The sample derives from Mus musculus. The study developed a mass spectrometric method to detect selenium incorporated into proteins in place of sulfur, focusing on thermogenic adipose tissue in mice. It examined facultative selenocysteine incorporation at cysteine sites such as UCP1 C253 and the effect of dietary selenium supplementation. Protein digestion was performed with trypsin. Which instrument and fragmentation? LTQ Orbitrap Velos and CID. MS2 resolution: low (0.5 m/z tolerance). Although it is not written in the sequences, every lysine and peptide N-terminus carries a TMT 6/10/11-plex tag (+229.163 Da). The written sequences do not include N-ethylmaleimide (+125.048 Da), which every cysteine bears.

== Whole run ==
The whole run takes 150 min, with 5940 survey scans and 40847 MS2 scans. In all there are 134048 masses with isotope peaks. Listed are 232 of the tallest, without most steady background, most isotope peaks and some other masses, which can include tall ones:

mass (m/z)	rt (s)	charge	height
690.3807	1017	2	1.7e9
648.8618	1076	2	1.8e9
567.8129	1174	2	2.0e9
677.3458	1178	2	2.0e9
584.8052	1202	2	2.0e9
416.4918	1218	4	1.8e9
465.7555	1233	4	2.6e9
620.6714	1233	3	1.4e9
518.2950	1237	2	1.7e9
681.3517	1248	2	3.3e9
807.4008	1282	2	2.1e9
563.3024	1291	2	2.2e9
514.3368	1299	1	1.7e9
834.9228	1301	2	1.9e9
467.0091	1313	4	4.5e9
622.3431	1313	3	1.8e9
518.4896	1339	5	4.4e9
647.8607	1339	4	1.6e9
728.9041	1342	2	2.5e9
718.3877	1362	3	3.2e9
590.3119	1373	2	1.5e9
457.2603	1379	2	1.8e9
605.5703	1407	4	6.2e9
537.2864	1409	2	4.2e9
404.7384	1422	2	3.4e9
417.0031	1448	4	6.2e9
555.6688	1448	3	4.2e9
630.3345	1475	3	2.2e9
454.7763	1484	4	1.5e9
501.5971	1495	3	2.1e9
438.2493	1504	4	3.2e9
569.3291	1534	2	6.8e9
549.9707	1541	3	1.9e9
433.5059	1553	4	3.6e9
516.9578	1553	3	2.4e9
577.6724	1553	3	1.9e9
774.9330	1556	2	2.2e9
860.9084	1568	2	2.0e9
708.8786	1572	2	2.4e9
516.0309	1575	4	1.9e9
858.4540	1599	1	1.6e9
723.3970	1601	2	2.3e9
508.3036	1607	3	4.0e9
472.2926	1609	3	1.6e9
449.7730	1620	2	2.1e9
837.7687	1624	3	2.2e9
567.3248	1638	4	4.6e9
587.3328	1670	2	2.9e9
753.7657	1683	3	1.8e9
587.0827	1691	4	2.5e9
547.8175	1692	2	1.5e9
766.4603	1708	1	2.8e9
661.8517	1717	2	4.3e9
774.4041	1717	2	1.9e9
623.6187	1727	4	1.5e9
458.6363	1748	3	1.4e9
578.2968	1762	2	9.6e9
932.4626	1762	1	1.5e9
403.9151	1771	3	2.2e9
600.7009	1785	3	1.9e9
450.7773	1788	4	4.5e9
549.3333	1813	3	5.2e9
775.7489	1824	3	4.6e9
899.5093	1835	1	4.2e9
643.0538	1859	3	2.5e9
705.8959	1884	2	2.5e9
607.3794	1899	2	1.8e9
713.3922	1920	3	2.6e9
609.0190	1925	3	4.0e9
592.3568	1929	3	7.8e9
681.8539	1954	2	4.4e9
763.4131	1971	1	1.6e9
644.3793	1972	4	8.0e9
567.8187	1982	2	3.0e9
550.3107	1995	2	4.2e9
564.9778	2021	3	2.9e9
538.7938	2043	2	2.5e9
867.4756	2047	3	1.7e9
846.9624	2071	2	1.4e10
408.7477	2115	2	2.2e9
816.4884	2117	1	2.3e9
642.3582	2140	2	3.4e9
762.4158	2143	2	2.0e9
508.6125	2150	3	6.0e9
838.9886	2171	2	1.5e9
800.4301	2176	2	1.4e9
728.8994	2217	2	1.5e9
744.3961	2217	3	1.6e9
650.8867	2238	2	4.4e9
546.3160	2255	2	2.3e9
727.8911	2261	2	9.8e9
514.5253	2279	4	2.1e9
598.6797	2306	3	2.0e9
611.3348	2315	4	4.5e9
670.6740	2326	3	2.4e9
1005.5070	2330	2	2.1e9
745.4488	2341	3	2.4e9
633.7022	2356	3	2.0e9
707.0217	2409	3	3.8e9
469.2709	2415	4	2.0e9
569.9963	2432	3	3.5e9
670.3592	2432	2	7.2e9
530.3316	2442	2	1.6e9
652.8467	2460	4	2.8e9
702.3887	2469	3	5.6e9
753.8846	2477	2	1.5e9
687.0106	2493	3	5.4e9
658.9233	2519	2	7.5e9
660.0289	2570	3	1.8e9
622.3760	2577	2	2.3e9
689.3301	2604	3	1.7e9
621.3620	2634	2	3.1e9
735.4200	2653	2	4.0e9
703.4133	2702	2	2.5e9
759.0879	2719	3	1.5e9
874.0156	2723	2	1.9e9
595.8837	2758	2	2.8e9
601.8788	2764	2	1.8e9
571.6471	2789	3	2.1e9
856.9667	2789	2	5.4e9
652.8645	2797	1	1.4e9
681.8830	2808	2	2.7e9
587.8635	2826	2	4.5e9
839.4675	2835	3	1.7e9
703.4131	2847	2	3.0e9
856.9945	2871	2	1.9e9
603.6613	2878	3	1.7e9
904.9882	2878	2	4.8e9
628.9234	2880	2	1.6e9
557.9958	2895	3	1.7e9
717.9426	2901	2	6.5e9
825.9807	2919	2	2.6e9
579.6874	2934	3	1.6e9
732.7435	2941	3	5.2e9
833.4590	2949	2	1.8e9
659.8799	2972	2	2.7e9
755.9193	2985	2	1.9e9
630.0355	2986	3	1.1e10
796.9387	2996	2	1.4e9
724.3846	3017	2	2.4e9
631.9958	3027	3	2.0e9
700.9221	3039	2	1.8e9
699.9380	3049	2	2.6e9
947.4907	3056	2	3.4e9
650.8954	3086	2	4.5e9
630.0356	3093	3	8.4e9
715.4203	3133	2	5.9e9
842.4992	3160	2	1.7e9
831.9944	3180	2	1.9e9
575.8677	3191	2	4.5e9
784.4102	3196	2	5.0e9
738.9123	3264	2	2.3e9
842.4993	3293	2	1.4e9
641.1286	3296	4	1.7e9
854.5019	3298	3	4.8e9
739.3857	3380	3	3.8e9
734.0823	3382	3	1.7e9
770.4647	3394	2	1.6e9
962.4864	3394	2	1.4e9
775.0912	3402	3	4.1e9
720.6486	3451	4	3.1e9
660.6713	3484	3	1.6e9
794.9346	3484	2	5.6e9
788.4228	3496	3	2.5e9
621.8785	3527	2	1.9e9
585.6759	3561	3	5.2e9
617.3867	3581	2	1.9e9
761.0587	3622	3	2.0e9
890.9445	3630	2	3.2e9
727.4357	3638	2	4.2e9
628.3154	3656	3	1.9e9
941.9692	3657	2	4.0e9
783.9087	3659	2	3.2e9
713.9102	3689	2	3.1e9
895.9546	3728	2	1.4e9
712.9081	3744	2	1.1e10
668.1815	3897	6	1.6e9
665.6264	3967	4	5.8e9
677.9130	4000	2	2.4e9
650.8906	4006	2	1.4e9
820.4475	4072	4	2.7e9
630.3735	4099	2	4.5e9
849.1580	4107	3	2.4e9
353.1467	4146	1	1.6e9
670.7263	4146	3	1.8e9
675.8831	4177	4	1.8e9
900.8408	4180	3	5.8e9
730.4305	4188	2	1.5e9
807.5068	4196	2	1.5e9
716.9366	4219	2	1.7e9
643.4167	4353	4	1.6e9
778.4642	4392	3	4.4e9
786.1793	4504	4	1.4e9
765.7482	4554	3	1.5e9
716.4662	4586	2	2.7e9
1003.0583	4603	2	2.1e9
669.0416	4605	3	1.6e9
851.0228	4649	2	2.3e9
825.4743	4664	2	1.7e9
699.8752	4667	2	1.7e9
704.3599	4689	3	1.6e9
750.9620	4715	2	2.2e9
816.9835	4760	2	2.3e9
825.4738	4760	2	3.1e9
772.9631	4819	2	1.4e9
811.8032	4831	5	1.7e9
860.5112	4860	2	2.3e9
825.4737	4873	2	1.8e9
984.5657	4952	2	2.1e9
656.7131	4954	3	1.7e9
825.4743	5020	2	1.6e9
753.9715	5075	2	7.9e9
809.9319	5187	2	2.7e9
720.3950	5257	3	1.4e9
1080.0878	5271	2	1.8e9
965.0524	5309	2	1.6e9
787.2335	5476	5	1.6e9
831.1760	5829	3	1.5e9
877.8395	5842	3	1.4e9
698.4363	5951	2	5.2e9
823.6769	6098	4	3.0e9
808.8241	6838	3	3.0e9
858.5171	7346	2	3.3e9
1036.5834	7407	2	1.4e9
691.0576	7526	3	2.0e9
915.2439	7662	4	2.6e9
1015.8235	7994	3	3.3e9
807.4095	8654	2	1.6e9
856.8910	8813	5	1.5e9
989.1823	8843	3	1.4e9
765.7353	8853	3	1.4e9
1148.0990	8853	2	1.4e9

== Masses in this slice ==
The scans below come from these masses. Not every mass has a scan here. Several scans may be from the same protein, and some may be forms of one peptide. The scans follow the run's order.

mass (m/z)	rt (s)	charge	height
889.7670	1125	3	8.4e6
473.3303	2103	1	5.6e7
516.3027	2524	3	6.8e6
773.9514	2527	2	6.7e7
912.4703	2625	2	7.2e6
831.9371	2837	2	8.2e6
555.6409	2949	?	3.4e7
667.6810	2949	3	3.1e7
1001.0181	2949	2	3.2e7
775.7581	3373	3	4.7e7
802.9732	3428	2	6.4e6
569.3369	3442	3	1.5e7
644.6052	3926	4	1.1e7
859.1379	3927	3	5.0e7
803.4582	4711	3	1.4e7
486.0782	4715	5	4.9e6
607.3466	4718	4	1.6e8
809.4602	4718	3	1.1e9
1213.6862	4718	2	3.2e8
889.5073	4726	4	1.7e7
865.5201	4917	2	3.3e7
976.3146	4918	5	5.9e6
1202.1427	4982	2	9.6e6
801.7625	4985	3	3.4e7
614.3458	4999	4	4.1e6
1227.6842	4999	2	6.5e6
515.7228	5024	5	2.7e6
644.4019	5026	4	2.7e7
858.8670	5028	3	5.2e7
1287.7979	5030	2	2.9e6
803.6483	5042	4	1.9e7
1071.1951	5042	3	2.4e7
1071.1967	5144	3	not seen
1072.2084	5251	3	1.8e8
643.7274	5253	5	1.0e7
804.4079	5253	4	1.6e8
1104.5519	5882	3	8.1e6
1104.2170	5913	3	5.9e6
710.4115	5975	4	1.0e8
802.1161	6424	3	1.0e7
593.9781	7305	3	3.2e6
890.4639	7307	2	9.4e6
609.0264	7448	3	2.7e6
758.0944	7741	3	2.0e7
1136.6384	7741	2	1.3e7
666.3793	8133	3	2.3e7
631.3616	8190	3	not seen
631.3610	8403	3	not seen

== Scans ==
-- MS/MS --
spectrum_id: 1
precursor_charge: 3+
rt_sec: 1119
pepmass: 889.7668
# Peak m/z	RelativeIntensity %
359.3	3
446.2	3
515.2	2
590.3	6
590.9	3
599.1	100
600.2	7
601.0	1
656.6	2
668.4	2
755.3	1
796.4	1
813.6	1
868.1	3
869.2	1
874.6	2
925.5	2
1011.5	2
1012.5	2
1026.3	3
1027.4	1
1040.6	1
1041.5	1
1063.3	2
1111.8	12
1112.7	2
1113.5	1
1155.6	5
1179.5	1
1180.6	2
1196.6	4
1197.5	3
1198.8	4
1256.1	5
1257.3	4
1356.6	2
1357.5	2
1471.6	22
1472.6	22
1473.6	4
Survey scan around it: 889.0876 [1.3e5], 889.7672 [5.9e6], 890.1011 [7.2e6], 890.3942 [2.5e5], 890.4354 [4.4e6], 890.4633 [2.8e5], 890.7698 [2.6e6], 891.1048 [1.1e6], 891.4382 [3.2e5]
Proposed sequence: ESPGPGGSSGGQEDPASQQWARPR (confidence 0.90)
Protein: Fibroblast growth factor receptor-like 1 (Fgfrl1, Q91V87)
Interpreted peaks: y10++ = 599.1, b14 = 1471.6, b14 isotope = 1472.6, y22++ or b21-H2O++ = 1111.8, y10 = 1196.6, b22++ = 1198.8, y10 isotope = 1197.5, y16+++ = 590.9, b1 = 359.3, b2 = 446.2, b13 = 1356.6, b13 isotope = 1357.5

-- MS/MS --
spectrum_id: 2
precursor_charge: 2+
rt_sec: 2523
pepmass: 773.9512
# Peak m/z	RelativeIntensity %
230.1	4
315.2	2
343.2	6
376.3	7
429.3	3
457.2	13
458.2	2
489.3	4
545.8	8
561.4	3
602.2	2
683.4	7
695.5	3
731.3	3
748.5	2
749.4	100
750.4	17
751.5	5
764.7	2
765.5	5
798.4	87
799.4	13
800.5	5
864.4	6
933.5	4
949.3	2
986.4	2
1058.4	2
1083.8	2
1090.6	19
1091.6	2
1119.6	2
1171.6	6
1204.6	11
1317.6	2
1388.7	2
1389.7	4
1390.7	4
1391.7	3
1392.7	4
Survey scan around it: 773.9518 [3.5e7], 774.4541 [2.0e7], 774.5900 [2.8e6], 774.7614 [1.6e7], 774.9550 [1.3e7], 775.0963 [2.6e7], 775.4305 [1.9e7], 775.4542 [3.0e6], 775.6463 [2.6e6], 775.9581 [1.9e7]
Proposed sequence: LNPEDPYLK (confidence 0.99)
Protein: Antiviral innate immune response effector IFIT1 (Ifit1, Q64282)
Interpreted peaks: y4 = 749.4, b5 = 798.4, y7 = 1090.6, y4 isotope = 750.4, b5 isotope = 799.4, b2 = 457.2, y8 = 1204.6, y7++ = 545.8, b4 = 683.4, y1 = 376.3, b8 = 1171.6, y5 = 864.4, b1 = 343.2, y2 = 489.3, a2 = 429.3, a1 = 315.2, b7 = 1058.4, b2 isotope = 458.2, y7 isotope = 1091.6

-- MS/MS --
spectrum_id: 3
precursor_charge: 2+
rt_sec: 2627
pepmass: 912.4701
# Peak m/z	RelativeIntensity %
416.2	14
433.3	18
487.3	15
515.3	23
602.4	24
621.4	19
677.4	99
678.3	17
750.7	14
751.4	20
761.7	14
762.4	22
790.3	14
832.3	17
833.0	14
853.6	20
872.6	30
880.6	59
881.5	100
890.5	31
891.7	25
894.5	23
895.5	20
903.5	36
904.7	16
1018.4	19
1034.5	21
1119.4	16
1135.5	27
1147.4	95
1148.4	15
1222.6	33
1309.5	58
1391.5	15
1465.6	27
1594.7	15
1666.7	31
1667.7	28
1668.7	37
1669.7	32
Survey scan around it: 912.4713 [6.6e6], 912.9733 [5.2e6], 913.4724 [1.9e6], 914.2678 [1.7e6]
Proposed sequence: EGVSSTCEPFGK (confidence 0.99)
Protein: Synaptosomal-associated protein 47 (Snap47, Q8R570)
Interpreted peaks: y4 = 677.4, b8 = 1147.4, y9 = 1309.5, precursor-H2O++ = 903.5, y8 = 1222.6, y11 = 1465.6, y7 = 1135.5, b4 = 602.4, b3 = 515.3, a6 = 762.4, y6 = 1034.5, b7 = 1018.4, y2 = 433.3, y4 isotope = 678.3, a8 = 1119.4, b10 = 1391.5, b8 isotope = 1148.4, a3 = 487.3, b2 = 416.2, b6 = 790.3

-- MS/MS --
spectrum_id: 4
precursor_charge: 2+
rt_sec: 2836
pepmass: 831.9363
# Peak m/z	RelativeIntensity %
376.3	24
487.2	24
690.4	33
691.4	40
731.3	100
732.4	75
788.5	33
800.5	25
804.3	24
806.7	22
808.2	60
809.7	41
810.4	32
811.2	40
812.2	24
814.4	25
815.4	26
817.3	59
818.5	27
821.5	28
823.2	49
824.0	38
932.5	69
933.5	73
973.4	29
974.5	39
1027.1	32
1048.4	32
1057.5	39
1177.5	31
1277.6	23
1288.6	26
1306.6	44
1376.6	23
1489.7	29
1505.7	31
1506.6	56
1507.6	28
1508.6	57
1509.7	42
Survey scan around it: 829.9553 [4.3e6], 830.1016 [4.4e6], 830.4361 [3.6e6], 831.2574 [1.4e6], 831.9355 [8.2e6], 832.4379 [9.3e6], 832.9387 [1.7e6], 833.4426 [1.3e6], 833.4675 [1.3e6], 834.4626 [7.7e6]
Proposed sequence: QEEDLETMAVLR (confidence 0.90)
Protein: Optineurin (Optn, Q8K3K8)
Interpreted peaks: b4 = 731.3, y8 = 932.5, precursor-H2O++ = 823.2, y6 = 690.4, b6 = 973.4, y11-NH3 = 1288.6, b2 = 487.2

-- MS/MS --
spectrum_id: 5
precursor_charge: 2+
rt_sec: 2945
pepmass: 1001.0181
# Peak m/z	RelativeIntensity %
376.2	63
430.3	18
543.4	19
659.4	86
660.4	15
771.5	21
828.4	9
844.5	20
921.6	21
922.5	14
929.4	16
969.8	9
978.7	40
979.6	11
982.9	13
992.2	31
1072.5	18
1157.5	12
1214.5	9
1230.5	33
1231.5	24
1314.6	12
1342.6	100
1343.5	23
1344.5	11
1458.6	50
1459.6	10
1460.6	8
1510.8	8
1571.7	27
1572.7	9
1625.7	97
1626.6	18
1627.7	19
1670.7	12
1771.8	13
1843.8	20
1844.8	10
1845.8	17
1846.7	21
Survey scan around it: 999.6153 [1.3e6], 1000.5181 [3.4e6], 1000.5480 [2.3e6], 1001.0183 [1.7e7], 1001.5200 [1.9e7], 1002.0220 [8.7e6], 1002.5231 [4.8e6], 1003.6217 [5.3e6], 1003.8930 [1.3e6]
Proposed sequence: TVLCGTCGQPADK (confidence 0.99)
Protein: Prelamin-A/C (Lmna, P48678)
Interpreted peaks: b9 = 1342.6, b12 = 1625.7, y4 = 659.4, y1 = 376.2, y10 = 1458.6, y9 = 1230.5, precursor-H2O++ = 992.2, y11 = 1571.7, y9 isotope = 1231.5, b9 isotope = 1343.5, b4 = 771.5, y6 = 844.5, b3 = 543.4, b12 isotope = 1626.6, y7 = 1072.5, b2 = 430.3, b6 = 929.4, y4 isotope = 660.4, a9 = 1314.6, b7 = 1157.5, y12 = 1670.7, y10 isotope = 1459.6, y11 isotope = 1572.7, b5 = 828.4, b8 = 1214.5, b11 = 1510.8

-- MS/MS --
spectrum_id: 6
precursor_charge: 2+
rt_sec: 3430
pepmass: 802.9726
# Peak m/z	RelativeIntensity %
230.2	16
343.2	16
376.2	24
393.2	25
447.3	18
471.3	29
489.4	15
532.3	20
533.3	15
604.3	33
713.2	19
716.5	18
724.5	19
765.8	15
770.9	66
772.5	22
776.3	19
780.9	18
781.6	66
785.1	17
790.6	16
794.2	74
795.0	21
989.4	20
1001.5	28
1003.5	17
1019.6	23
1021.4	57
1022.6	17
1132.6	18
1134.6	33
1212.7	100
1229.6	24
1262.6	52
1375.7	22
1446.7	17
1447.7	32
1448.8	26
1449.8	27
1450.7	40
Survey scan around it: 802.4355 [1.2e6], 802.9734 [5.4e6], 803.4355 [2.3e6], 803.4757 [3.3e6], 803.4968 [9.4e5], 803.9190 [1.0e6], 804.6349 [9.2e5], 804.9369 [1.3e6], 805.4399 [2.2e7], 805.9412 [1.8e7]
Proposed sequence: IQLSQGYLGLQR (confidence 0.90)
Protein: 2'-5'-oligoadenylate synthase-like protein 1 (Oasl1, Q8VI94)
Interpreted peaks: precursor-H2O++ = 794.2, y9 = 1021.4, y11 = 1262.6, y10 = 1134.6, b2 = 471.3, b7-H2O = 1001.5, b7 = 1019.6, b8 = 1132.6, y9-H2O = 1003.5, b1 = 343.2

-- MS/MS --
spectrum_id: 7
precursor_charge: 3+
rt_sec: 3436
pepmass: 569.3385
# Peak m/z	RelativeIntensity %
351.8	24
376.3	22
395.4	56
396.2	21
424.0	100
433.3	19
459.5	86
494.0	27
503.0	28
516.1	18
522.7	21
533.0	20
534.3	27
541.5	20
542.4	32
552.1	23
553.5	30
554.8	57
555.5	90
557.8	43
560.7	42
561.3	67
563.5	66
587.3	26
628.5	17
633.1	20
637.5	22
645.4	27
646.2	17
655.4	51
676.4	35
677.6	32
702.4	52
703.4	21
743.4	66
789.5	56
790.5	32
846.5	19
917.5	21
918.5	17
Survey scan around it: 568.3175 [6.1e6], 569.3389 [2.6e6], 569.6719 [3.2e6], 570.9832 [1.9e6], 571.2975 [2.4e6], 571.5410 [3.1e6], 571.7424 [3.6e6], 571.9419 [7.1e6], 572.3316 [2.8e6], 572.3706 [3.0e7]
Proposed sequence: SVFILGASGE(-18.01)TGK (confidence 0.70); SVFILGASGET(-18.01)GK (confidence 0.15)
Protein: Protein HTATIP2 (Htatip2, Q9Z2G9)
Interpreted peaks (top candidate): b6++ = 424.0, b7++ or y8++ = 459.5, y6 or b5 = 789.5, y6++ = 395.4, y5 = 702.4, b4 = 676.4, b8++ = 503.0, b8-H2O++ = 494.0, y4 = 645.4, y3 = 534.3, y5++ = 351.8, y1 = 376.3, y8 or b7 = 917.5, y5 isotope = 703.4, b6 = 846.5, y2 = 433.3, y9++ = 516.1, b11-H2O++ = 628.5

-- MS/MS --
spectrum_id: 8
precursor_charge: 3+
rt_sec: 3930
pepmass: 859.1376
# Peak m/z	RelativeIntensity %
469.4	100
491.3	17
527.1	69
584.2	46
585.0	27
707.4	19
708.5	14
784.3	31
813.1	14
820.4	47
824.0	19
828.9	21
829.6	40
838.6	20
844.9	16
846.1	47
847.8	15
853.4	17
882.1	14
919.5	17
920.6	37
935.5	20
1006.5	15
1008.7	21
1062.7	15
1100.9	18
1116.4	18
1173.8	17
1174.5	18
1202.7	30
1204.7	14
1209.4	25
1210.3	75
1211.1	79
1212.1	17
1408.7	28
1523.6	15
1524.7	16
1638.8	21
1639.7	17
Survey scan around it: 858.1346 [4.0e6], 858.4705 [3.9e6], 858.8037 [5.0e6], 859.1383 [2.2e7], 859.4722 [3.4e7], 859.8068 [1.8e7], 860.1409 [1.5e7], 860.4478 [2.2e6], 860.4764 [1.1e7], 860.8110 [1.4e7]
Proposed sequence: DSQFLVSSVTDDDFGKK (confidence 0.99)
Protein: Nuclear transcription factor, X-box binding-like 1 (Nfxl1, E9Q8I7)
Interpreted peaks: y4++ = 469.4, y5++ = 527.1, b5 = 820.4, y6++ = 584.2, y4-NH3 = 920.6, b11 = 1408.7, y11++ = 828.9, y14++ = 1008.7, b13 = 1638.8, b4 = 707.4, b9-H2O = 1174.5, b16++ = 1100.9, y16++ = 1116.4, precursor-H2O+++ = 853.4, b13 isotope = 1639.7, b6 = 919.5, b12 isotope = 1524.7, b7 = 1006.5, b12 = 1523.6

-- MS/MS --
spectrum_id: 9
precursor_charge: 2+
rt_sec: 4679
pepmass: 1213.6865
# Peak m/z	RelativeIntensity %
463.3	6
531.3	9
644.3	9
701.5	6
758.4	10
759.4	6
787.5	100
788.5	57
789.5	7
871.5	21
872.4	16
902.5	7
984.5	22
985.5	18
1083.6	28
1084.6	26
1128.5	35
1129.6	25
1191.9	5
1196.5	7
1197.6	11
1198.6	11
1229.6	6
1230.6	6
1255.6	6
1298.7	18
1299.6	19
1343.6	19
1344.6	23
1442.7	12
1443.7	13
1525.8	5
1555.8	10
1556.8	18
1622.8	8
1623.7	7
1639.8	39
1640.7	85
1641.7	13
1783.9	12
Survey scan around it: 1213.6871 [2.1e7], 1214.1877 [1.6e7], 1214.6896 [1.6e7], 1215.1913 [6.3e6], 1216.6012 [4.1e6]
Proposed sequence: ATEIGGILVNTPEDPNLSK (confidence 0.99)
Protein: Bifunctional epoxide hydrolase 2 (Ephx2, P34914)
Interpreted peaks: y5 = 787.5, y5 isotope = 788.5, b14 = 1639.8, y8 = 1128.5, b9 = 1083.6, y8 isotope = 1129.6, b8 = 984.5, b7 = 871.5, y10 = 1343.6, b11 = 1298.7, y11 isotope = 1443.7, y11 = 1442.7, b10 = 1197.6, y12 = 1555.8, b6 = 758.4, b3 = 531.3, b4 = 644.3, b14-NH3 = 1622.8, b14-NH3 isotope = 1623.7, y6 = 902.5, b5 = 701.5, y9 = 1229.6, y9 isotope = 1230.6, y2 = 463.3

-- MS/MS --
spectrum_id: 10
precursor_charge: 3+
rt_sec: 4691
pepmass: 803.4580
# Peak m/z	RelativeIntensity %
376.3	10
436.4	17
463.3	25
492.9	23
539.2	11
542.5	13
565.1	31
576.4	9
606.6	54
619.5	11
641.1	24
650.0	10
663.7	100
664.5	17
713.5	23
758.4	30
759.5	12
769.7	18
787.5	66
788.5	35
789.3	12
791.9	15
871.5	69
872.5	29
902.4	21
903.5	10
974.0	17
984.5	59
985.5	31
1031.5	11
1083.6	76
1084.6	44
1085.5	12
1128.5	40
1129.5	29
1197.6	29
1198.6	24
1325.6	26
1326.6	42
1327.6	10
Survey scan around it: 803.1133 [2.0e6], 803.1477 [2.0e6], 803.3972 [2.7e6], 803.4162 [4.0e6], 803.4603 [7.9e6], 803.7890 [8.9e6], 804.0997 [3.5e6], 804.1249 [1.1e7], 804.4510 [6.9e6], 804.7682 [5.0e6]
Relative to scan 9, the neutral mass is about 18.01 Da lighter. Shared peaks include scan 9's b7, b8, b9, b10, y2, y5, y6 and y8. Shifted by that mass: scan 9's y10 to 1325.6.
Proposed sequence: ATEIGGILVNT(-18.01)PEDPNLSK (confidence 0.90)
Protein: Bifunctional epoxide hydrolase 2 (Ephx2, P34914)
Interpreted peaks: y10++ = 663.7, b9 = 1083.6, b7 = 871.5, y5 = 787.5, b8 = 984.5, y9++ = 606.6, b9 isotope = 1084.6, y8 = 1128.5, y5 isotope = 788.5, y8++ = 565.1, b8 isotope = 985.5, b6 = 758.4, y8 isotope = 1129.5, b10 = 1197.6, b7 isotope = 872.5, y10 = 1325.6, y2 = 463.3, b10 isotope = 1198.6, b11++ = 641.1, b8++ = 492.9, y6 = 902.4, y12++ = 769.7, b7++ = 436.4, b17++ = 974.0, b9++ = 542.5, b6 isotope = 759.5, y7 = 1031.5, y1 = 376.3, y6 isotope = 903.5, y3 = 576.4

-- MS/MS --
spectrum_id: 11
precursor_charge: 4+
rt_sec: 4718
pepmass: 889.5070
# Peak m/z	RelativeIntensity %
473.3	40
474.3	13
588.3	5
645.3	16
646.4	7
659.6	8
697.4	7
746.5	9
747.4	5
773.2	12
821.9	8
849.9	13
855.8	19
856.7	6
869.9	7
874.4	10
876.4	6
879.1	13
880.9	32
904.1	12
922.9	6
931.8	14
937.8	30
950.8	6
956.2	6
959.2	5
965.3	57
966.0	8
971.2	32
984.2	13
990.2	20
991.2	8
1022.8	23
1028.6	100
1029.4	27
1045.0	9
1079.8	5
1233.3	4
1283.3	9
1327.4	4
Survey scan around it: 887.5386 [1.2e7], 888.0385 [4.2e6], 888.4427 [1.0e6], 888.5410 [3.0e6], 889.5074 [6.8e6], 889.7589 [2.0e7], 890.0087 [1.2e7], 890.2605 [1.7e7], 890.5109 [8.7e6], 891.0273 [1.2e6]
Proposed sequence: KPVPPKPEDLSVICFTSGTTGDPK (confidence 0.90)
Protein: Long-chain-fatty-acid--CoA ligase 5 (Acsl5, Q8JZR0)
Interpreted peaks: b22+++ = 1028.6, y2 = 473.3, b20+++ = 971.2, b21+++ or y23+++ = 990.2, b16+++ = 855.8, y4 = 645.3, y2 isotope = 474.3, b14+++ = 773.2, b13++ = 1045.0, y5 = 746.5, y4 isotope = 646.4, y3 = 588.3, y5 isotope = 747.4

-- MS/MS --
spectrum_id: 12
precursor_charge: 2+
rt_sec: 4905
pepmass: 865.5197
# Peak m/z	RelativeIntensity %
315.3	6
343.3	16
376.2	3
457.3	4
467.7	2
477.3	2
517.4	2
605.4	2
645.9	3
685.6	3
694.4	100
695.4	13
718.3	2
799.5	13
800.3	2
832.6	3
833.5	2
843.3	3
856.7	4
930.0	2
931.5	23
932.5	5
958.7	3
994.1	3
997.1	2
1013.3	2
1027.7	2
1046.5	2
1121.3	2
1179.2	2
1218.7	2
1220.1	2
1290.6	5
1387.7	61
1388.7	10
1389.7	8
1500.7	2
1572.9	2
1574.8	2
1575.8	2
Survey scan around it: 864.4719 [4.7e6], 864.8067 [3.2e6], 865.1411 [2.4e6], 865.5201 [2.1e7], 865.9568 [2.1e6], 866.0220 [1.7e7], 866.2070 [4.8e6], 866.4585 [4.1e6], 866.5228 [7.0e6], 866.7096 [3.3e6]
Proposed sequence: LPPFDVNLQTK (confidence 0.99)
Protein: Dol-P-Man:Man(7)GlcNAc(2)-PP-Dol alpha-1,6-mannosyltransferase (Alg12, Q8VDB2)
Interpreted peaks: y10++ = 694.4, y10 = 1387.7, y6 = 931.5, b1 = 343.3, b5 = 799.5, y10 isotope = 1388.7, a1 = 315.3, y9 = 1290.6, y6 isotope = 932.5, precursor-H2O++ = 856.7, y6-H2O++ = 457.3, y5 = 832.6, y9++ = 645.9, y1 = 376.2, y3 = 605.4, y5 isotope = 833.5, y7 = 1046.5, y2 = 477.3, y4 = 718.3

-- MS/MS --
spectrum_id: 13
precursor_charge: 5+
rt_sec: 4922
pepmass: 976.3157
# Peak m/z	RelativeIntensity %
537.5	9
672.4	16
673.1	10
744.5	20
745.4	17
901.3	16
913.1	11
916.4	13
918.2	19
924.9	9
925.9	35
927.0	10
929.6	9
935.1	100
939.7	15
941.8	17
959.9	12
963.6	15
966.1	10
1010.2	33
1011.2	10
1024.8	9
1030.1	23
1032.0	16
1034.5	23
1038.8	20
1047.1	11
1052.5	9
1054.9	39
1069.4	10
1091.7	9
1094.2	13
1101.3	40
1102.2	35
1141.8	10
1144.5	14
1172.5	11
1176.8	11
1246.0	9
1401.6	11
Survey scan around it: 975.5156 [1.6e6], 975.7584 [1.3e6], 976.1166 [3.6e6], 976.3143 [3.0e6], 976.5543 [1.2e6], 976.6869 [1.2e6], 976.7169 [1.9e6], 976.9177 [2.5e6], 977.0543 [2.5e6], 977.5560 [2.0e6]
Proposed sequence: unassigned

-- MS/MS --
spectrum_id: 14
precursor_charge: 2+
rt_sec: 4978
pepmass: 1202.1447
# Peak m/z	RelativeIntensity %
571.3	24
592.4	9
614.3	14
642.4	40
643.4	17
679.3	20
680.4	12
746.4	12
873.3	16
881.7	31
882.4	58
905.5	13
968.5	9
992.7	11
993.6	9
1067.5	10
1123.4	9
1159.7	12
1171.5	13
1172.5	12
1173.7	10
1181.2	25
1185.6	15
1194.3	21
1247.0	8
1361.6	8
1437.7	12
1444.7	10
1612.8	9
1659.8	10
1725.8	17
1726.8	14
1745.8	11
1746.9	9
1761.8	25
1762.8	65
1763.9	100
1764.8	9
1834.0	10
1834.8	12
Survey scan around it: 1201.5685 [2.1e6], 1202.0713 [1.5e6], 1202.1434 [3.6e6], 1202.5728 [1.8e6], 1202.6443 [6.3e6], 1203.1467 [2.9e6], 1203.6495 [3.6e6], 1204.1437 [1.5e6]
Proposed sequence: LCAPPMNTQTSLLSSEK (confidence 0.90)
Protein: Ubiquitin carboxyl-terminal hydrolase 19 (Usp19, Q3UJD6)
Interpreted peaks: b3 = 642.4, y14++ = 881.7, b2 = 571.3, y4 = 679.3, b3 isotope = 643.4, a3 = 614.3, y6 = 905.5, y4 isotope = 680.4, y7 = 992.7, y3 = 592.4

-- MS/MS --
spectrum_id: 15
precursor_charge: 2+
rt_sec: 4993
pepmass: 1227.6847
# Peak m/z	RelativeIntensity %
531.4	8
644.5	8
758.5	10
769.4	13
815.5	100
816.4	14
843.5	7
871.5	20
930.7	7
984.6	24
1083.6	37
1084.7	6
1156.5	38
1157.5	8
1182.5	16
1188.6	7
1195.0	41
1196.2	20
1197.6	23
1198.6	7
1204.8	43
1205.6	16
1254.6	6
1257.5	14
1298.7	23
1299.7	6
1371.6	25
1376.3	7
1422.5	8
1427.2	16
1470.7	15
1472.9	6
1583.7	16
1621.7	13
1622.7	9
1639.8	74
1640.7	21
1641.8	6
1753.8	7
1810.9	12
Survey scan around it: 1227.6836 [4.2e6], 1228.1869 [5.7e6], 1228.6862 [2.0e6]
Relative to scan 9, this peptide measures about 28.00 Da heavier. Shared peaks include that scan's b4, b6, b7, b8, b9, b10, b11 and b14. Shifted by that mass: that scan's y5 to 815.5, y8 to 1156.5, y9 to 1257.5, y10 to 1371.6, y11 to 1470.7.
Proposed sequence: ATEIGGILVNTPEDPNLS(+27.99)K (confidence 0.85)
Protein: Bifunctional epoxide hydrolase 2 (Ephx2, P34914)
Interpreted peaks: y5 = 815.5, b14 = 1639.8, y8 = 1156.5, b9 = 1083.6, y10 = 1371.6, b8 = 984.6, b10 = 1197.6, b11 = 1298.7, b14 isotope = 1640.7, b7 = 871.5, y12 = 1583.7, y11 = 1470.7, y5 isotope = 816.4, y9 = 1257.5, b14-H2O = 1621.7, y15 = 1810.9, b6 = 758.5, y8 isotope = 1157.5, b4 = 644.5, b3 = 531.4, b10 isotope = 1198.6, y14 = 1753.8, a7 = 843.5, b11 isotope = 1299.7, b9 isotope = 1084.7

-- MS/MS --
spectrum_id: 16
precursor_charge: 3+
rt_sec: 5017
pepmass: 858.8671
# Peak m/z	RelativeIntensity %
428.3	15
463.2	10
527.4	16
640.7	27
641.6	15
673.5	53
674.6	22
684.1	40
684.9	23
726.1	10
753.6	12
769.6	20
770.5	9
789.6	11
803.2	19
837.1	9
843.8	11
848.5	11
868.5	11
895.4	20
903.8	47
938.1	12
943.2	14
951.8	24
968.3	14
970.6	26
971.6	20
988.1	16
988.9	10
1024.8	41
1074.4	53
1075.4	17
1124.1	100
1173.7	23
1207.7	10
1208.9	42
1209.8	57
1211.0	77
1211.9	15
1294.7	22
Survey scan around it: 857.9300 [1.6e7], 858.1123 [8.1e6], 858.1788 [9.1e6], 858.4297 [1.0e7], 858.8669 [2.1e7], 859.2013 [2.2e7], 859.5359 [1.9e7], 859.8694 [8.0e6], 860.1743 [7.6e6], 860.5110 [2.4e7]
Proposed sequence: VVVLEVQQRPQVPSIPISK (confidence 0.99)
Protein: Ubiquitin carboxyl-terminal hydrolase 19 (Usp19, Q3UJD6)
Interpreted peaks: y18++ = 1124.1, y17++ = 1074.4, y4 = 673.5, y14++ = 903.8, y16++ = 1024.8, y7 = 970.6, b15++ = 951.8, y10 = 1294.7, y4 isotope = 674.6, y7 isotope = 971.6, b12++ = 803.2, b3 = 527.4, b2 = 428.3, y15++ = 968.3, b11++ = 753.6, b6 = 868.5, y2 = 463.2, y11++ = 726.1

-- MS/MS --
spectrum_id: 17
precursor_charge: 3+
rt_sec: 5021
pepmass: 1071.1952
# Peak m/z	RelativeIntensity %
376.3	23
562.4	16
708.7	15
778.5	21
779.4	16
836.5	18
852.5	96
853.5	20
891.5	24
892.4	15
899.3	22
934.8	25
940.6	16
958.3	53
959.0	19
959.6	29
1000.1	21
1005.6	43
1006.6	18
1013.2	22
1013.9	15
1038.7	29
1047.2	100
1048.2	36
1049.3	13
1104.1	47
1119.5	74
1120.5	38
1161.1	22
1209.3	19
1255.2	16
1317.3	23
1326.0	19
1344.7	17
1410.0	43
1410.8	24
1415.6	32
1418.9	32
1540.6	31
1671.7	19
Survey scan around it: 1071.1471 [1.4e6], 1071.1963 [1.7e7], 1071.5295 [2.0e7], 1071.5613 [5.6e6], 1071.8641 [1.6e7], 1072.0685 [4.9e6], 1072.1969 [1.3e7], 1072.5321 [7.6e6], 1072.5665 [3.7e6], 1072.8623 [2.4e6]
Proposed sequence: SSFQVLNNPQAQQGCSCGSSFSVK (confidence 0.90)
Protein: Iron-sulfur cluster assembly 2 homolog, mitochondrial (Isca2, Q9DCB8)
Interpreted peaks: y16++ = 1047.2, b8 = 1119.5, y17++ = 1104.1, b23-H2O++ = 1410.0, b7 = 1005.6, b8 isotope = 1120.5, b23++ = 1418.9, b11 = 1415.6, y11 = 1540.6, y14++ = 934.8, b6 = 891.5, y1 = 376.3, y13++ = 899.3, y18++ = 1161.1, b5 or y5-H2O = 778.5, b13 = 1671.7, b21++ = 1326.0, b7 isotope = 1006.6, b13++ = 836.5, b10 = 1344.7, y7 = 940.6, y3 = 562.4, b6 isotope = 892.4

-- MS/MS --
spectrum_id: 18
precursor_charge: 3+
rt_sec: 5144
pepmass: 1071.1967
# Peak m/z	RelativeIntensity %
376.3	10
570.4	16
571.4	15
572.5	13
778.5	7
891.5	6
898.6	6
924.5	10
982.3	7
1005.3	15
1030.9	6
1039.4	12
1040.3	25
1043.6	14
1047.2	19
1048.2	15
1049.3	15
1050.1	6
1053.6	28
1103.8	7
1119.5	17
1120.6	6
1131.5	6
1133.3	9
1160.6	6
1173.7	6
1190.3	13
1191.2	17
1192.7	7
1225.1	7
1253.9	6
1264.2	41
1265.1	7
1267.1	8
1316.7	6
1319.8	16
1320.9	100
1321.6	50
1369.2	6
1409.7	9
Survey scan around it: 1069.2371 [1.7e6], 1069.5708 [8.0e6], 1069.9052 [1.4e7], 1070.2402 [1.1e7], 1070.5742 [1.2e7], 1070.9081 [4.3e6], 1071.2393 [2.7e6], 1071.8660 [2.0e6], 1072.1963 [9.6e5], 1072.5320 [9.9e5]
The same precursor as scan 17, but 2 min later. Recurring here: that scan's b6, b8, y1 and y16++.
Proposed sequence: SSFQVLNNPQAQQGCSCGSSFSVK (confidence 0.90)
Protein: Iron-sulfur cluster assembly 2 homolog, mitochondrial (Isca2, Q9DCB8)
Interpreted peaks: y16++ = 1047.2, b8 = 1119.5, y1 = 376.3, b23-H2O++ = 1409.7, y20++ = 1267.1, b22++ = 1369.2, b8 isotope = 1120.6, b6 = 891.5

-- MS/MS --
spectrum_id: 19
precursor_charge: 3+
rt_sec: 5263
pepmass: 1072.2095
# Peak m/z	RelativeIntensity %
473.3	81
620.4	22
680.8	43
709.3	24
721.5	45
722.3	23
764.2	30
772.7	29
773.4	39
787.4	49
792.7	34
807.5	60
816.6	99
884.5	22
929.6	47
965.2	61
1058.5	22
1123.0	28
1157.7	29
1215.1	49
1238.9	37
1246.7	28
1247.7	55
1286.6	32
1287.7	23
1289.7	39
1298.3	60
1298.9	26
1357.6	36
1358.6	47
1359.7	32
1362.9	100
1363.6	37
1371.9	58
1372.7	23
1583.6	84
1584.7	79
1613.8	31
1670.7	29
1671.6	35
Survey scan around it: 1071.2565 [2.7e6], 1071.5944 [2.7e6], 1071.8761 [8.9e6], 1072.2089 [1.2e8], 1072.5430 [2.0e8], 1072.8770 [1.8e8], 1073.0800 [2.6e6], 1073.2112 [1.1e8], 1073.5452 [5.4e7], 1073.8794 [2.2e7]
Proposed sequence: ATFHTPFSQLGQSPEACSSYTFPK (confidence 0.99)
Protein: Enoyl-CoA delta isomerase 2 (Eci2, Q9WUR2)
Interpreted peaks: b13++ = 816.6, y11 = 1583.6, y2 = 473.3, y11 isotope = 1584.7, b16++ = 965.2, b21++ = 1298.3, b13-H2O++ = 807.5, b22++ = 1371.9, b20++ = 1247.7, b5 = 787.4, b15++ = 929.6, y4 = 721.5, b10++ = 680.8, y9 = 1357.6, y12 isotope = 1671.6, y8 = 1286.6, y12 = 1670.7, b12++ = 772.7, b18++ = 1123.0, b9 = 1246.7, b11++ = 709.3, y4 isotope = 722.3, y8 isotope = 1287.7, y5 = 884.5, y7 = 1058.5, y3 = 620.4

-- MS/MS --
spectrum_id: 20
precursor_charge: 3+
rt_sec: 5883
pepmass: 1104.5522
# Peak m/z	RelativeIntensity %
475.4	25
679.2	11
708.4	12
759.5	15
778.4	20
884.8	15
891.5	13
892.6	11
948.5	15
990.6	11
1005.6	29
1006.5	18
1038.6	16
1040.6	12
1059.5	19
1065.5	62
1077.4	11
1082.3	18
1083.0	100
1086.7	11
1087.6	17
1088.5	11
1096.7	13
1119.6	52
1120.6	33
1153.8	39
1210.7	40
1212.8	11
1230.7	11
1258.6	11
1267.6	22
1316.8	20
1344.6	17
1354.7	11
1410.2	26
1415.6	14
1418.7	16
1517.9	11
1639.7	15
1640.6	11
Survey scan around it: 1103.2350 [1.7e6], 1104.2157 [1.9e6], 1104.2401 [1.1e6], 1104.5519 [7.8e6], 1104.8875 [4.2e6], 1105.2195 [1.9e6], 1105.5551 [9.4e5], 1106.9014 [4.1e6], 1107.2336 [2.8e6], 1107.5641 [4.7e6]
Proposed sequence: SSFQVLNNPQAQQGCSCGSSFSVKV as its M+1 isotope (confidence 0.99)
Protein: Iron-sulfur cluster assembly 2 homolog, mitochondrial (Isca2, Q9DCB8)
Interpreted peaks: b8 = 1119.6, y19++ = 1210.7, y18++ = 1153.8, b8 isotope = 1120.6, b7 = 1005.6, y2 = 475.4, y9 = 1267.6, y21++ or b21-H2O++ = 1316.8, b5 = 778.4, b7 isotope = 1006.5, b10 = 1344.6, y17-H2O++ = 1087.6, b23++ = 1418.7, y13++ = 884.8, y12 = 1639.7, y14++ = 948.5, b11 = 1415.6, b6 = 891.5, y17++ = 1096.7, b11++ = 708.4, y10 = 1354.7, y20-NH3++ or y20-H2O++ = 1258.6, b4 = 679.2, y12 isotope = 1640.6

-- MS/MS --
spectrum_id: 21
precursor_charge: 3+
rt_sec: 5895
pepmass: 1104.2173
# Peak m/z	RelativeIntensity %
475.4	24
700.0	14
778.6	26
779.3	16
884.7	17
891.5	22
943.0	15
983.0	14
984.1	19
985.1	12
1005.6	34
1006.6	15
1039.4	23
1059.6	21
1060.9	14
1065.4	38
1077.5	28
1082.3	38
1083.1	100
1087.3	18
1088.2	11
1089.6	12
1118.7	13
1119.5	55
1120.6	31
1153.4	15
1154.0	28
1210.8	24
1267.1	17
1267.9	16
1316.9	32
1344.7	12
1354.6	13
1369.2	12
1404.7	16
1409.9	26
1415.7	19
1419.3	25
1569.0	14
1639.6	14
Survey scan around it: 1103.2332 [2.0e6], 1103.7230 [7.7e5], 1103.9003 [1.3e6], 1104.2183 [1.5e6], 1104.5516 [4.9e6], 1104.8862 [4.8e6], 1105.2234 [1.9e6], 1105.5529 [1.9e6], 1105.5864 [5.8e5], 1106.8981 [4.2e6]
Relative to scan 18, this peptide measures about 99.06 Da heavier. Shared peaks include that scan's b6, b8 and b22++. Shifted by that mass, divided by the ion's charge: that scan's y1 to 475.4 (y2 here), y20++ to 1316.9 (y21++ here).
Proposed sequence: SSFQVLNNPQAQQGCSCGSSFSVKV (confidence 0.99)
Protein: Iron-sulfur cluster assembly 2 homolog, mitochondrial (Isca2, Q9DCB8)
Interpreted peaks: b8 = 1119.5, b7 = 1005.6, y21++ = 1316.9, b8 isotope = 1120.6, b23-H2O++ = 1409.9, b5 = 778.6, y2 = 475.4, y19++ = 1210.8, b6 = 891.5, b11 = 1415.7, y15++ = 984.1, y20++ = 1267.1, y13++ = 884.7, b7 isotope = 1006.6, y18++ = 1153.4, y12 = 1639.6, y10 = 1354.6, b10 = 1344.7, b22++ = 1369.2

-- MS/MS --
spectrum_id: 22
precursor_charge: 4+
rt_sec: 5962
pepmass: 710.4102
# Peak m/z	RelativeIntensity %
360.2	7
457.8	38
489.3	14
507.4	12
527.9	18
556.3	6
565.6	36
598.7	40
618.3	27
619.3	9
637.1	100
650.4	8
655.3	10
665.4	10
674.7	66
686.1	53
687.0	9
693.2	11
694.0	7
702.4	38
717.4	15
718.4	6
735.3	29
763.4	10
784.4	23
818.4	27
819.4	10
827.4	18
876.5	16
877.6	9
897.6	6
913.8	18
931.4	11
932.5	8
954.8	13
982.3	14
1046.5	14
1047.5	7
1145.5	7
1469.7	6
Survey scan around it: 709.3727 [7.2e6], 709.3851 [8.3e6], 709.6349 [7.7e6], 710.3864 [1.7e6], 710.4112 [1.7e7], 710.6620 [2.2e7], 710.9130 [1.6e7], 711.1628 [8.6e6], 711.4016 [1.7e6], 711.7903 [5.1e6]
Proposed sequence: SFGELLHKPLLVDLTVEEGQR (confidence 0.99)
Protein: Mitogen-activated protein kinase kinase kinase kinase 4 (Map4k4, P97820)
Interpreted peaks: b13+++ = 637.1, b14+++ = 674.7, b8++ or y12++ = 686.1, b12+++ = 598.7, b11+++ = 565.6, y5 = 618.3, y7 = 818.4, b17+++ = 784.4, b18+++ = 827.4, b10+++ = 527.9, y14++ = 913.8, b6 = 876.5, y6 = 717.4, y15++ = 982.3, y9 = 1046.5, y4 = 489.3, b13++ = 954.8, b7++ = 507.4, y8 = 931.4, y15+++ = 655.3, b5 = 763.4, y7 isotope = 819.4, b6 isotope = 877.6, y5 isotope = 619.3, b4 = 650.4, y8 isotope = 932.5, y9 isotope = 1047.5, y3 = 360.2, y10 = 1145.5, y6 isotope = 718.4

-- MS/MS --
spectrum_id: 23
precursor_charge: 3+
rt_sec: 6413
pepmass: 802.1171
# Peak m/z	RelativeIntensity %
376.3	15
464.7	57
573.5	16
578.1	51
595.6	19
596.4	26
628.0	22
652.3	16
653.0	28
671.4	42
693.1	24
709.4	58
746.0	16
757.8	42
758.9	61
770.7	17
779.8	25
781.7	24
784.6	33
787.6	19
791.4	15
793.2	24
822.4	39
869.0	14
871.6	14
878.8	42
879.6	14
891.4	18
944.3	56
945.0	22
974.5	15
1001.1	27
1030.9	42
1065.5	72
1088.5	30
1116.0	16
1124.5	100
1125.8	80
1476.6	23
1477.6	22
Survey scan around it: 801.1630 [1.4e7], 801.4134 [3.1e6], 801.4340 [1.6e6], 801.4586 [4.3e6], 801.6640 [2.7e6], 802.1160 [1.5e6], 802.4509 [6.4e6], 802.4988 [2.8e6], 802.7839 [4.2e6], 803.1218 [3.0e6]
Proposed sequence: DILKPEVMEEIMLETR (confidence 0.99)
Protein: Exosome complex component RRP4 (Exosc2, Q8VBV3)
Interpreted peaks: b14++ = 1065.5, b4++ = 464.7, b12++ = 944.3, b6++ = 578.1, y15++ = 1030.9, b11++ = 878.8, b9++ = 757.8, b10++ = 822.4, b8++ = 693.1, y12 = 1476.6, y12 isotope = 1477.6, y7 = 891.4, b15++ = 1116.0, y14++ = 974.5

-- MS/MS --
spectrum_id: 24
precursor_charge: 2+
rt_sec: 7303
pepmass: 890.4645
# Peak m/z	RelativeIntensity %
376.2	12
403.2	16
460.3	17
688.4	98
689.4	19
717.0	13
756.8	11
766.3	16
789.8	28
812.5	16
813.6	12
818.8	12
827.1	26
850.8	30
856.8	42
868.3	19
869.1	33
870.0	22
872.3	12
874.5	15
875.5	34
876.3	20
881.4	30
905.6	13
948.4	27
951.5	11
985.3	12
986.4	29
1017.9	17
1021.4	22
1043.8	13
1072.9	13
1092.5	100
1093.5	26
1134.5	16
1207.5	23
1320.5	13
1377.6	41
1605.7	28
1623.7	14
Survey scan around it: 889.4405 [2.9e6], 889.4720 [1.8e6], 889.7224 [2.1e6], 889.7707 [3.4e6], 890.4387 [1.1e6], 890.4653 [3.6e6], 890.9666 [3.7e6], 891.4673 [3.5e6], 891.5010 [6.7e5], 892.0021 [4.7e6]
Proposed sequence: TELDWFLQDLDR (confidence 0.99)
Protein: E3 ubiquitin-protein ligase TTC3 (Ttc3, O88196)
Interpreted peaks: y8 = 1092.5, b4 = 688.4, b9 = 1377.6, precursor-H2O++ = 881.4, b11 = 1605.7, y8 isotope = 1093.5, y9 = 1207.5, b6 = 1021.4, b4 isotope = 689.4, b2 = 460.3, y3 = 403.2, b7 = 1134.5, b5 = 874.5, y10 = 1320.5

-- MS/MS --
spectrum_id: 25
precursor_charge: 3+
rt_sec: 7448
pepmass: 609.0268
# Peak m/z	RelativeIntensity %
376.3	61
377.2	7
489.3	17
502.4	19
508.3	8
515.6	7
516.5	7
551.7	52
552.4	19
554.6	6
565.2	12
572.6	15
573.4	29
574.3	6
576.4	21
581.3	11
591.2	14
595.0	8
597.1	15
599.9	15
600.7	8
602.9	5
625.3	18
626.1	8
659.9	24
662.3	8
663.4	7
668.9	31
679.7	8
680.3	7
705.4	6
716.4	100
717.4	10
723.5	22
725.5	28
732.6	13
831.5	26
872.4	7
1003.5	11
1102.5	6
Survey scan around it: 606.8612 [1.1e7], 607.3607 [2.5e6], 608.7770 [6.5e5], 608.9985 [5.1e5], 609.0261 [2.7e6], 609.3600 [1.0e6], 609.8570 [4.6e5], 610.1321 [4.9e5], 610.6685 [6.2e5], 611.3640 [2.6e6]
Proposed sequence: ETLLEGMVFSLK (confidence 0.99)
Protein: Low density lipoprotein receptor adapter protein 1 (Ldlrap1, Q8C142)
Interpreted peaks: b11-H2O++ = 716.4, y1 = 376.3, b8++ = 551.7, b10++ = 668.9, b3 = 573.4, b11++ = 725.5, b10-H2O++ = 659.9, y4 = 723.5, y3 = 576.4, b7++ = 502.4, b9++ = 625.3, y2 = 489.3, b7 = 1003.5, y1 isotope = 377.2, b6 = 872.4, y4-H2O = 705.4, b3 isotope = 574.3, b8 = 1102.5

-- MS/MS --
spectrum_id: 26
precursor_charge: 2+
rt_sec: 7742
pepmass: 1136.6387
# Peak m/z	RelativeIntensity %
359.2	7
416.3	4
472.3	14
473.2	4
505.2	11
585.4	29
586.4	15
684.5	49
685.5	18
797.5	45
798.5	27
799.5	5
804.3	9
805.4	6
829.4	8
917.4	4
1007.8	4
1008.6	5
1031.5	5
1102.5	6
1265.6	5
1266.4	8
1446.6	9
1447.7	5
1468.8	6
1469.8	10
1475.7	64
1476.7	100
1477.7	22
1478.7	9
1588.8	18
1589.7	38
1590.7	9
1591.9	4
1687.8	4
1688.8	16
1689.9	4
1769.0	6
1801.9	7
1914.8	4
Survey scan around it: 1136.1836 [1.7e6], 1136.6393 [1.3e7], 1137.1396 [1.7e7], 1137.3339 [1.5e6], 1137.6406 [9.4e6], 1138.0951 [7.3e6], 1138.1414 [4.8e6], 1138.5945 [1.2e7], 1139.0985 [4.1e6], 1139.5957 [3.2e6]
Proposed sequence: ELLVLPIYANLPSDMQAR (confidence 0.99)
Protein: Pre-mRNA-splicing factor ATP-dependent RNA helicase DHX16 (Dhx16, Q921Y1)
Interpreted peaks: y13 = 1475.7, b4 = 684.5, b5 = 797.5, b3 = 585.4, b5 isotope = 798.5, y14 = 1588.8, b4 isotope = 685.5, b2 = 472.3, y4 = 505.2, y7 = 804.3, b1 = 359.2, y7 isotope = 805.4, b11 = 1468.8, y10 = 1102.5, y11 = 1265.6, y9 = 1031.5, b2 isotope = 473.2, y15 = 1687.8, b7 = 1007.8, y8 = 917.4

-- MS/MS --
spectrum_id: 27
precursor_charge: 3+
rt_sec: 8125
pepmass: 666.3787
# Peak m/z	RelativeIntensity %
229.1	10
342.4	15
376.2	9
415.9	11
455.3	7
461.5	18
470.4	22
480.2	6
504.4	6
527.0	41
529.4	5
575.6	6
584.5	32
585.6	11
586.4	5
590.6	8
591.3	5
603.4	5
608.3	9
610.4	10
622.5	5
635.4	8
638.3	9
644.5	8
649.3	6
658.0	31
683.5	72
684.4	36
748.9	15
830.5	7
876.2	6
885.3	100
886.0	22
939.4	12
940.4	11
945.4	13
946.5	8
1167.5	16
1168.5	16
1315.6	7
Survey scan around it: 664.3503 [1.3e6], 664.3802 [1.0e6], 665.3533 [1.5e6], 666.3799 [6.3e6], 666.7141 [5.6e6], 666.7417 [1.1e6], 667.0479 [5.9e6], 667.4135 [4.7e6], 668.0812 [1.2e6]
Proposed sequence: DFVNSFIDFPKPL (confidence 0.99)
Protein: Enoyl-CoA delta isomerase 2 (Eci2, Q9WUR2)
Interpreted peaks: b11++ = 885.3, y4 = 683.5, b7++ = 527.0, y4 isotope = 684.4, b8++ = 584.5, b9++ = 658.0, b6++ = 470.4, b6-H2O++ = 461.5, b8 = 1167.5, y4++ = 342.4, y6 = 945.4, b6 = 939.4, y5++ = 415.9, y2 = 229.1, y9-NH3++ or y9-H2O++ = 638.3, y6 isotope = 946.5, y5 = 830.5, y8++ = 603.4, b3 = 591.3

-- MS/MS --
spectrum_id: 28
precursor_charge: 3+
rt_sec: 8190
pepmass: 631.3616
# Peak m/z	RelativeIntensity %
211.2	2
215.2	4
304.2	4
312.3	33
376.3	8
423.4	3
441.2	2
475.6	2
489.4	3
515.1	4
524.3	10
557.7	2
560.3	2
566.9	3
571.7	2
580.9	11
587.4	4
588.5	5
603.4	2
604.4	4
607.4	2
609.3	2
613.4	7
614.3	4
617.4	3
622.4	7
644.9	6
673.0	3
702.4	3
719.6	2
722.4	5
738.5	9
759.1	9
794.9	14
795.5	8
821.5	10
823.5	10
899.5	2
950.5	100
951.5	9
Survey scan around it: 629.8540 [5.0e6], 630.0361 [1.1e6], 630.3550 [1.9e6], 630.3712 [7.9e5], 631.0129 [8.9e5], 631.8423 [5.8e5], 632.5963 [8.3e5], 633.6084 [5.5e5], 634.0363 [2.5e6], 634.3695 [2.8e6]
Proposed sequence: VCGLATFEIDLK (confidence 0.90)
Protein: Density-regulated protein (Denr, Q9CQJ6)
Interpreted peaks: b11++ = 759.1, y1 = 376.3, b9++ = 644.9, b8++ = 588.5, y3 = 604.4, y3-NH3 = 587.4, y2 = 489.4, b10++ = 702.4, b6-H2O++ = 441.2, b6 = 899.5

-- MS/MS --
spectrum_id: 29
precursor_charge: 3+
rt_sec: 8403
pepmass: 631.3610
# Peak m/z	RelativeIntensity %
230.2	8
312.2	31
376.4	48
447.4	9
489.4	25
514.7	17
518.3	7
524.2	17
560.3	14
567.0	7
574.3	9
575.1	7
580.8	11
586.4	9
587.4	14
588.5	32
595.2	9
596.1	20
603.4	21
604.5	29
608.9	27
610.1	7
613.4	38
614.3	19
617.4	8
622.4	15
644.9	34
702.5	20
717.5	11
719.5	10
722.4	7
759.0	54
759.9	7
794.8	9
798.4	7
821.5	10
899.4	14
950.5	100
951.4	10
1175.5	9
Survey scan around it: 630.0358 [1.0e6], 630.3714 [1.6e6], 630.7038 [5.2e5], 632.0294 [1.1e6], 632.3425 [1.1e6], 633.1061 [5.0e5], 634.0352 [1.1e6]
The same precursor as scan 28, but 4 min later. Recurring here: that scan's b6, b8++, b9++, b10++, b11++, y1, y2 and y3.
Proposed sequence: VCGLATFEIDLK (confidence 0.99)
Protein: Density-regulated protein (Denr, Q9CQJ6)
Interpreted peaks: b11++ = 759.0, y1 = 376.4, b9++ = 644.9, b8++ = 588.5, y3 = 604.5, y2 = 489.4, b10++ = 702.5, b7++ = 524.2, b7-H2O++ = 514.7, y3-NH3 = 587.4, b6 = 899.4, y4 = 717.5, y8-H2O++ = 574.3, a3 or y3-H2O = 586.4, b5 = 798.4

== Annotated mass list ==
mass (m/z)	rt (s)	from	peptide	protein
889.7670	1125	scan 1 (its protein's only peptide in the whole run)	ESPGPGGSSGGQEDPASQQWARPR	Fgfrl1 (rests on one peptide)
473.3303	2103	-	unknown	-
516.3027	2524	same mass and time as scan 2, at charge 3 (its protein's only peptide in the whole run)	LNPEDPYLK	Ifit1 (rests on one peptide)
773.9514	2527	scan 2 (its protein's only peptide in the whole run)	LNPEDPYLK	Ifit1 (rests on one peptide)
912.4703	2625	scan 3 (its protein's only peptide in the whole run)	EGVSSTCEPFGK	Snap47 (rests on one peptide)
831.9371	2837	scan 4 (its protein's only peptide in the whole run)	QEEDLETMAVLR	Optn (rests on one peptide)
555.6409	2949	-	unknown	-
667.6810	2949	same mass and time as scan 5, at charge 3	TVLCGTCGQPADK	Lmna
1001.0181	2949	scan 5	TVLCGTCGQPADK	Lmna
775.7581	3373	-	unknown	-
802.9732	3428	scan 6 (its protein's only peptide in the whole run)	IQLSQGYLGLQR	Oasl1 (rests on one peptide)
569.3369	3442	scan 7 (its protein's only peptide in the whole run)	SVFILGASGE(-18.01)TGK (site uncertain)	Htatip2 (rests on one peptide)
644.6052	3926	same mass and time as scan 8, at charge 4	DSQFLVSSVTDDDFGKK	Nfxl1
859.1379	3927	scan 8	DSQFLVSSVTDDDFGKK	Nfxl1
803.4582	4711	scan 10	ATEIGGILVNT(-18.01)PEDPNLSK	Ephx2
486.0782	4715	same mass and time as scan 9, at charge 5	ATEIGGILVNTPEDPNLSK	Ephx2
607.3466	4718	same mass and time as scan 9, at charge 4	ATEIGGILVNTPEDPNLSK	Ephx2
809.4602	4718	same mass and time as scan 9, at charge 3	ATEIGGILVNTPEDPNLSK	Ephx2
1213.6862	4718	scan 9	ATEIGGILVNTPEDPNLSK	Ephx2
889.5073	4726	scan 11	KPVPPKPEDLSVICFTSGTTGDPK	Acsl5
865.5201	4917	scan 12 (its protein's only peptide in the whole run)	LPPFDVNLQTK	Alg12 (rests on one peptide)
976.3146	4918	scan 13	unknown	-
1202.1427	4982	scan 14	LCAPPMNTQTSLLSSEK	Usp19
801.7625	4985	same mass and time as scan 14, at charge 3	LCAPPMNTQTSLLSSEK	Usp19
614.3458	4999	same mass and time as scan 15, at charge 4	ATEIGGILVNTPEDPNLS(+27.99)K	Ephx2
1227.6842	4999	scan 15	ATEIGGILVNTPEDPNLS(+27.99)K	Ephx2
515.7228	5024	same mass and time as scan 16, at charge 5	VVVLEVQQRPQVPSIPISK	Usp19
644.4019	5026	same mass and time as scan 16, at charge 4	VVVLEVQQRPQVPSIPISK	Usp19
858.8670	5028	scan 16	VVVLEVQQRPQVPSIPISK	Usp19
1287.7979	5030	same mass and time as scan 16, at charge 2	VVVLEVQQRPQVPSIPISK	Usp19
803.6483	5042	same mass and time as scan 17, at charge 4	SSFQVLNNPQAQQGCSCGSSFSVK	Isca2
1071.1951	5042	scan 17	SSFQVLNNPQAQQGCSCGSSFSVK	Isca2
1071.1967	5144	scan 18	SSFQVLNNPQAQQGCSCGSSFSVK	Isca2
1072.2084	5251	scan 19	ATFHTPFSQLGQSPEACSSYTFPK	Eci2
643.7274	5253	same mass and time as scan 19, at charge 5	ATFHTPFSQLGQSPEACSSYTFPK	Eci2
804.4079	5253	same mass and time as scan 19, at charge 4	ATFHTPFSQLGQSPEACSSYTFPK	Eci2
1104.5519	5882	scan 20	SSFQVLNNPQAQQGCSCGSSFSVKV as its M+1 isotope	Isca2
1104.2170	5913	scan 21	SSFQVLNNPQAQQGCSCGSSFSVKV	Isca2
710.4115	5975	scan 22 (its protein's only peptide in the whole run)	SFGELLHKPLLVDLTVEEGQR	Map4k4 (rests on one peptide)
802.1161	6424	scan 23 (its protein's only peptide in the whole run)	DILKPEVMEEIMLETR	Exosc2 (rests on one peptide)
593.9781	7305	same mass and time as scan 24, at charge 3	TELDWFLQDLDR	Ttc3
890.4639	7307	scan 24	TELDWFLQDLDR	Ttc3
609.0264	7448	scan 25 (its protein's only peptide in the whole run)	ETLLEGMVFSLK	Ldlrap1 (rests on one peptide)
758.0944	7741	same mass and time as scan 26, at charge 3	ELLVLPIYANLPSDMQAR	Dhx16
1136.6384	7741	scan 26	ELLVLPIYANLPSDMQAR	Dhx16
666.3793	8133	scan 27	DFVNSFIDFPKPL	Eci2
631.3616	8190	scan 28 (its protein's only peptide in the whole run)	VCGLATFEIDLK	Denr (rests on one peptide)
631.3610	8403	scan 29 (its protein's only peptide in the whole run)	VCGLATFEIDLK	Denr (rests on one peptide)

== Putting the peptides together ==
- Scans 14 and 16: 2 peptides of Ubiquitin carboxyl-terminal hydrolase 19 (Usp19, Q3UJD6). These scans cover residues 247-263 and 814-832 of its 1360 residues.
- Scans 17, 18, 20 and 21: 2 peptides of Iron-sulfur cluster assembly 2 homolog, mitochondrial (Isca2, Q9DCB8). These scans cover residues 130-154 of its 154 residues.
- Scans 19 and 27: 2 peptides of Enoyl-CoA delta isomerase 2 (Eci2, Q9WUR2). These scans cover residues 223-235 and 263-286 of its 391 residues.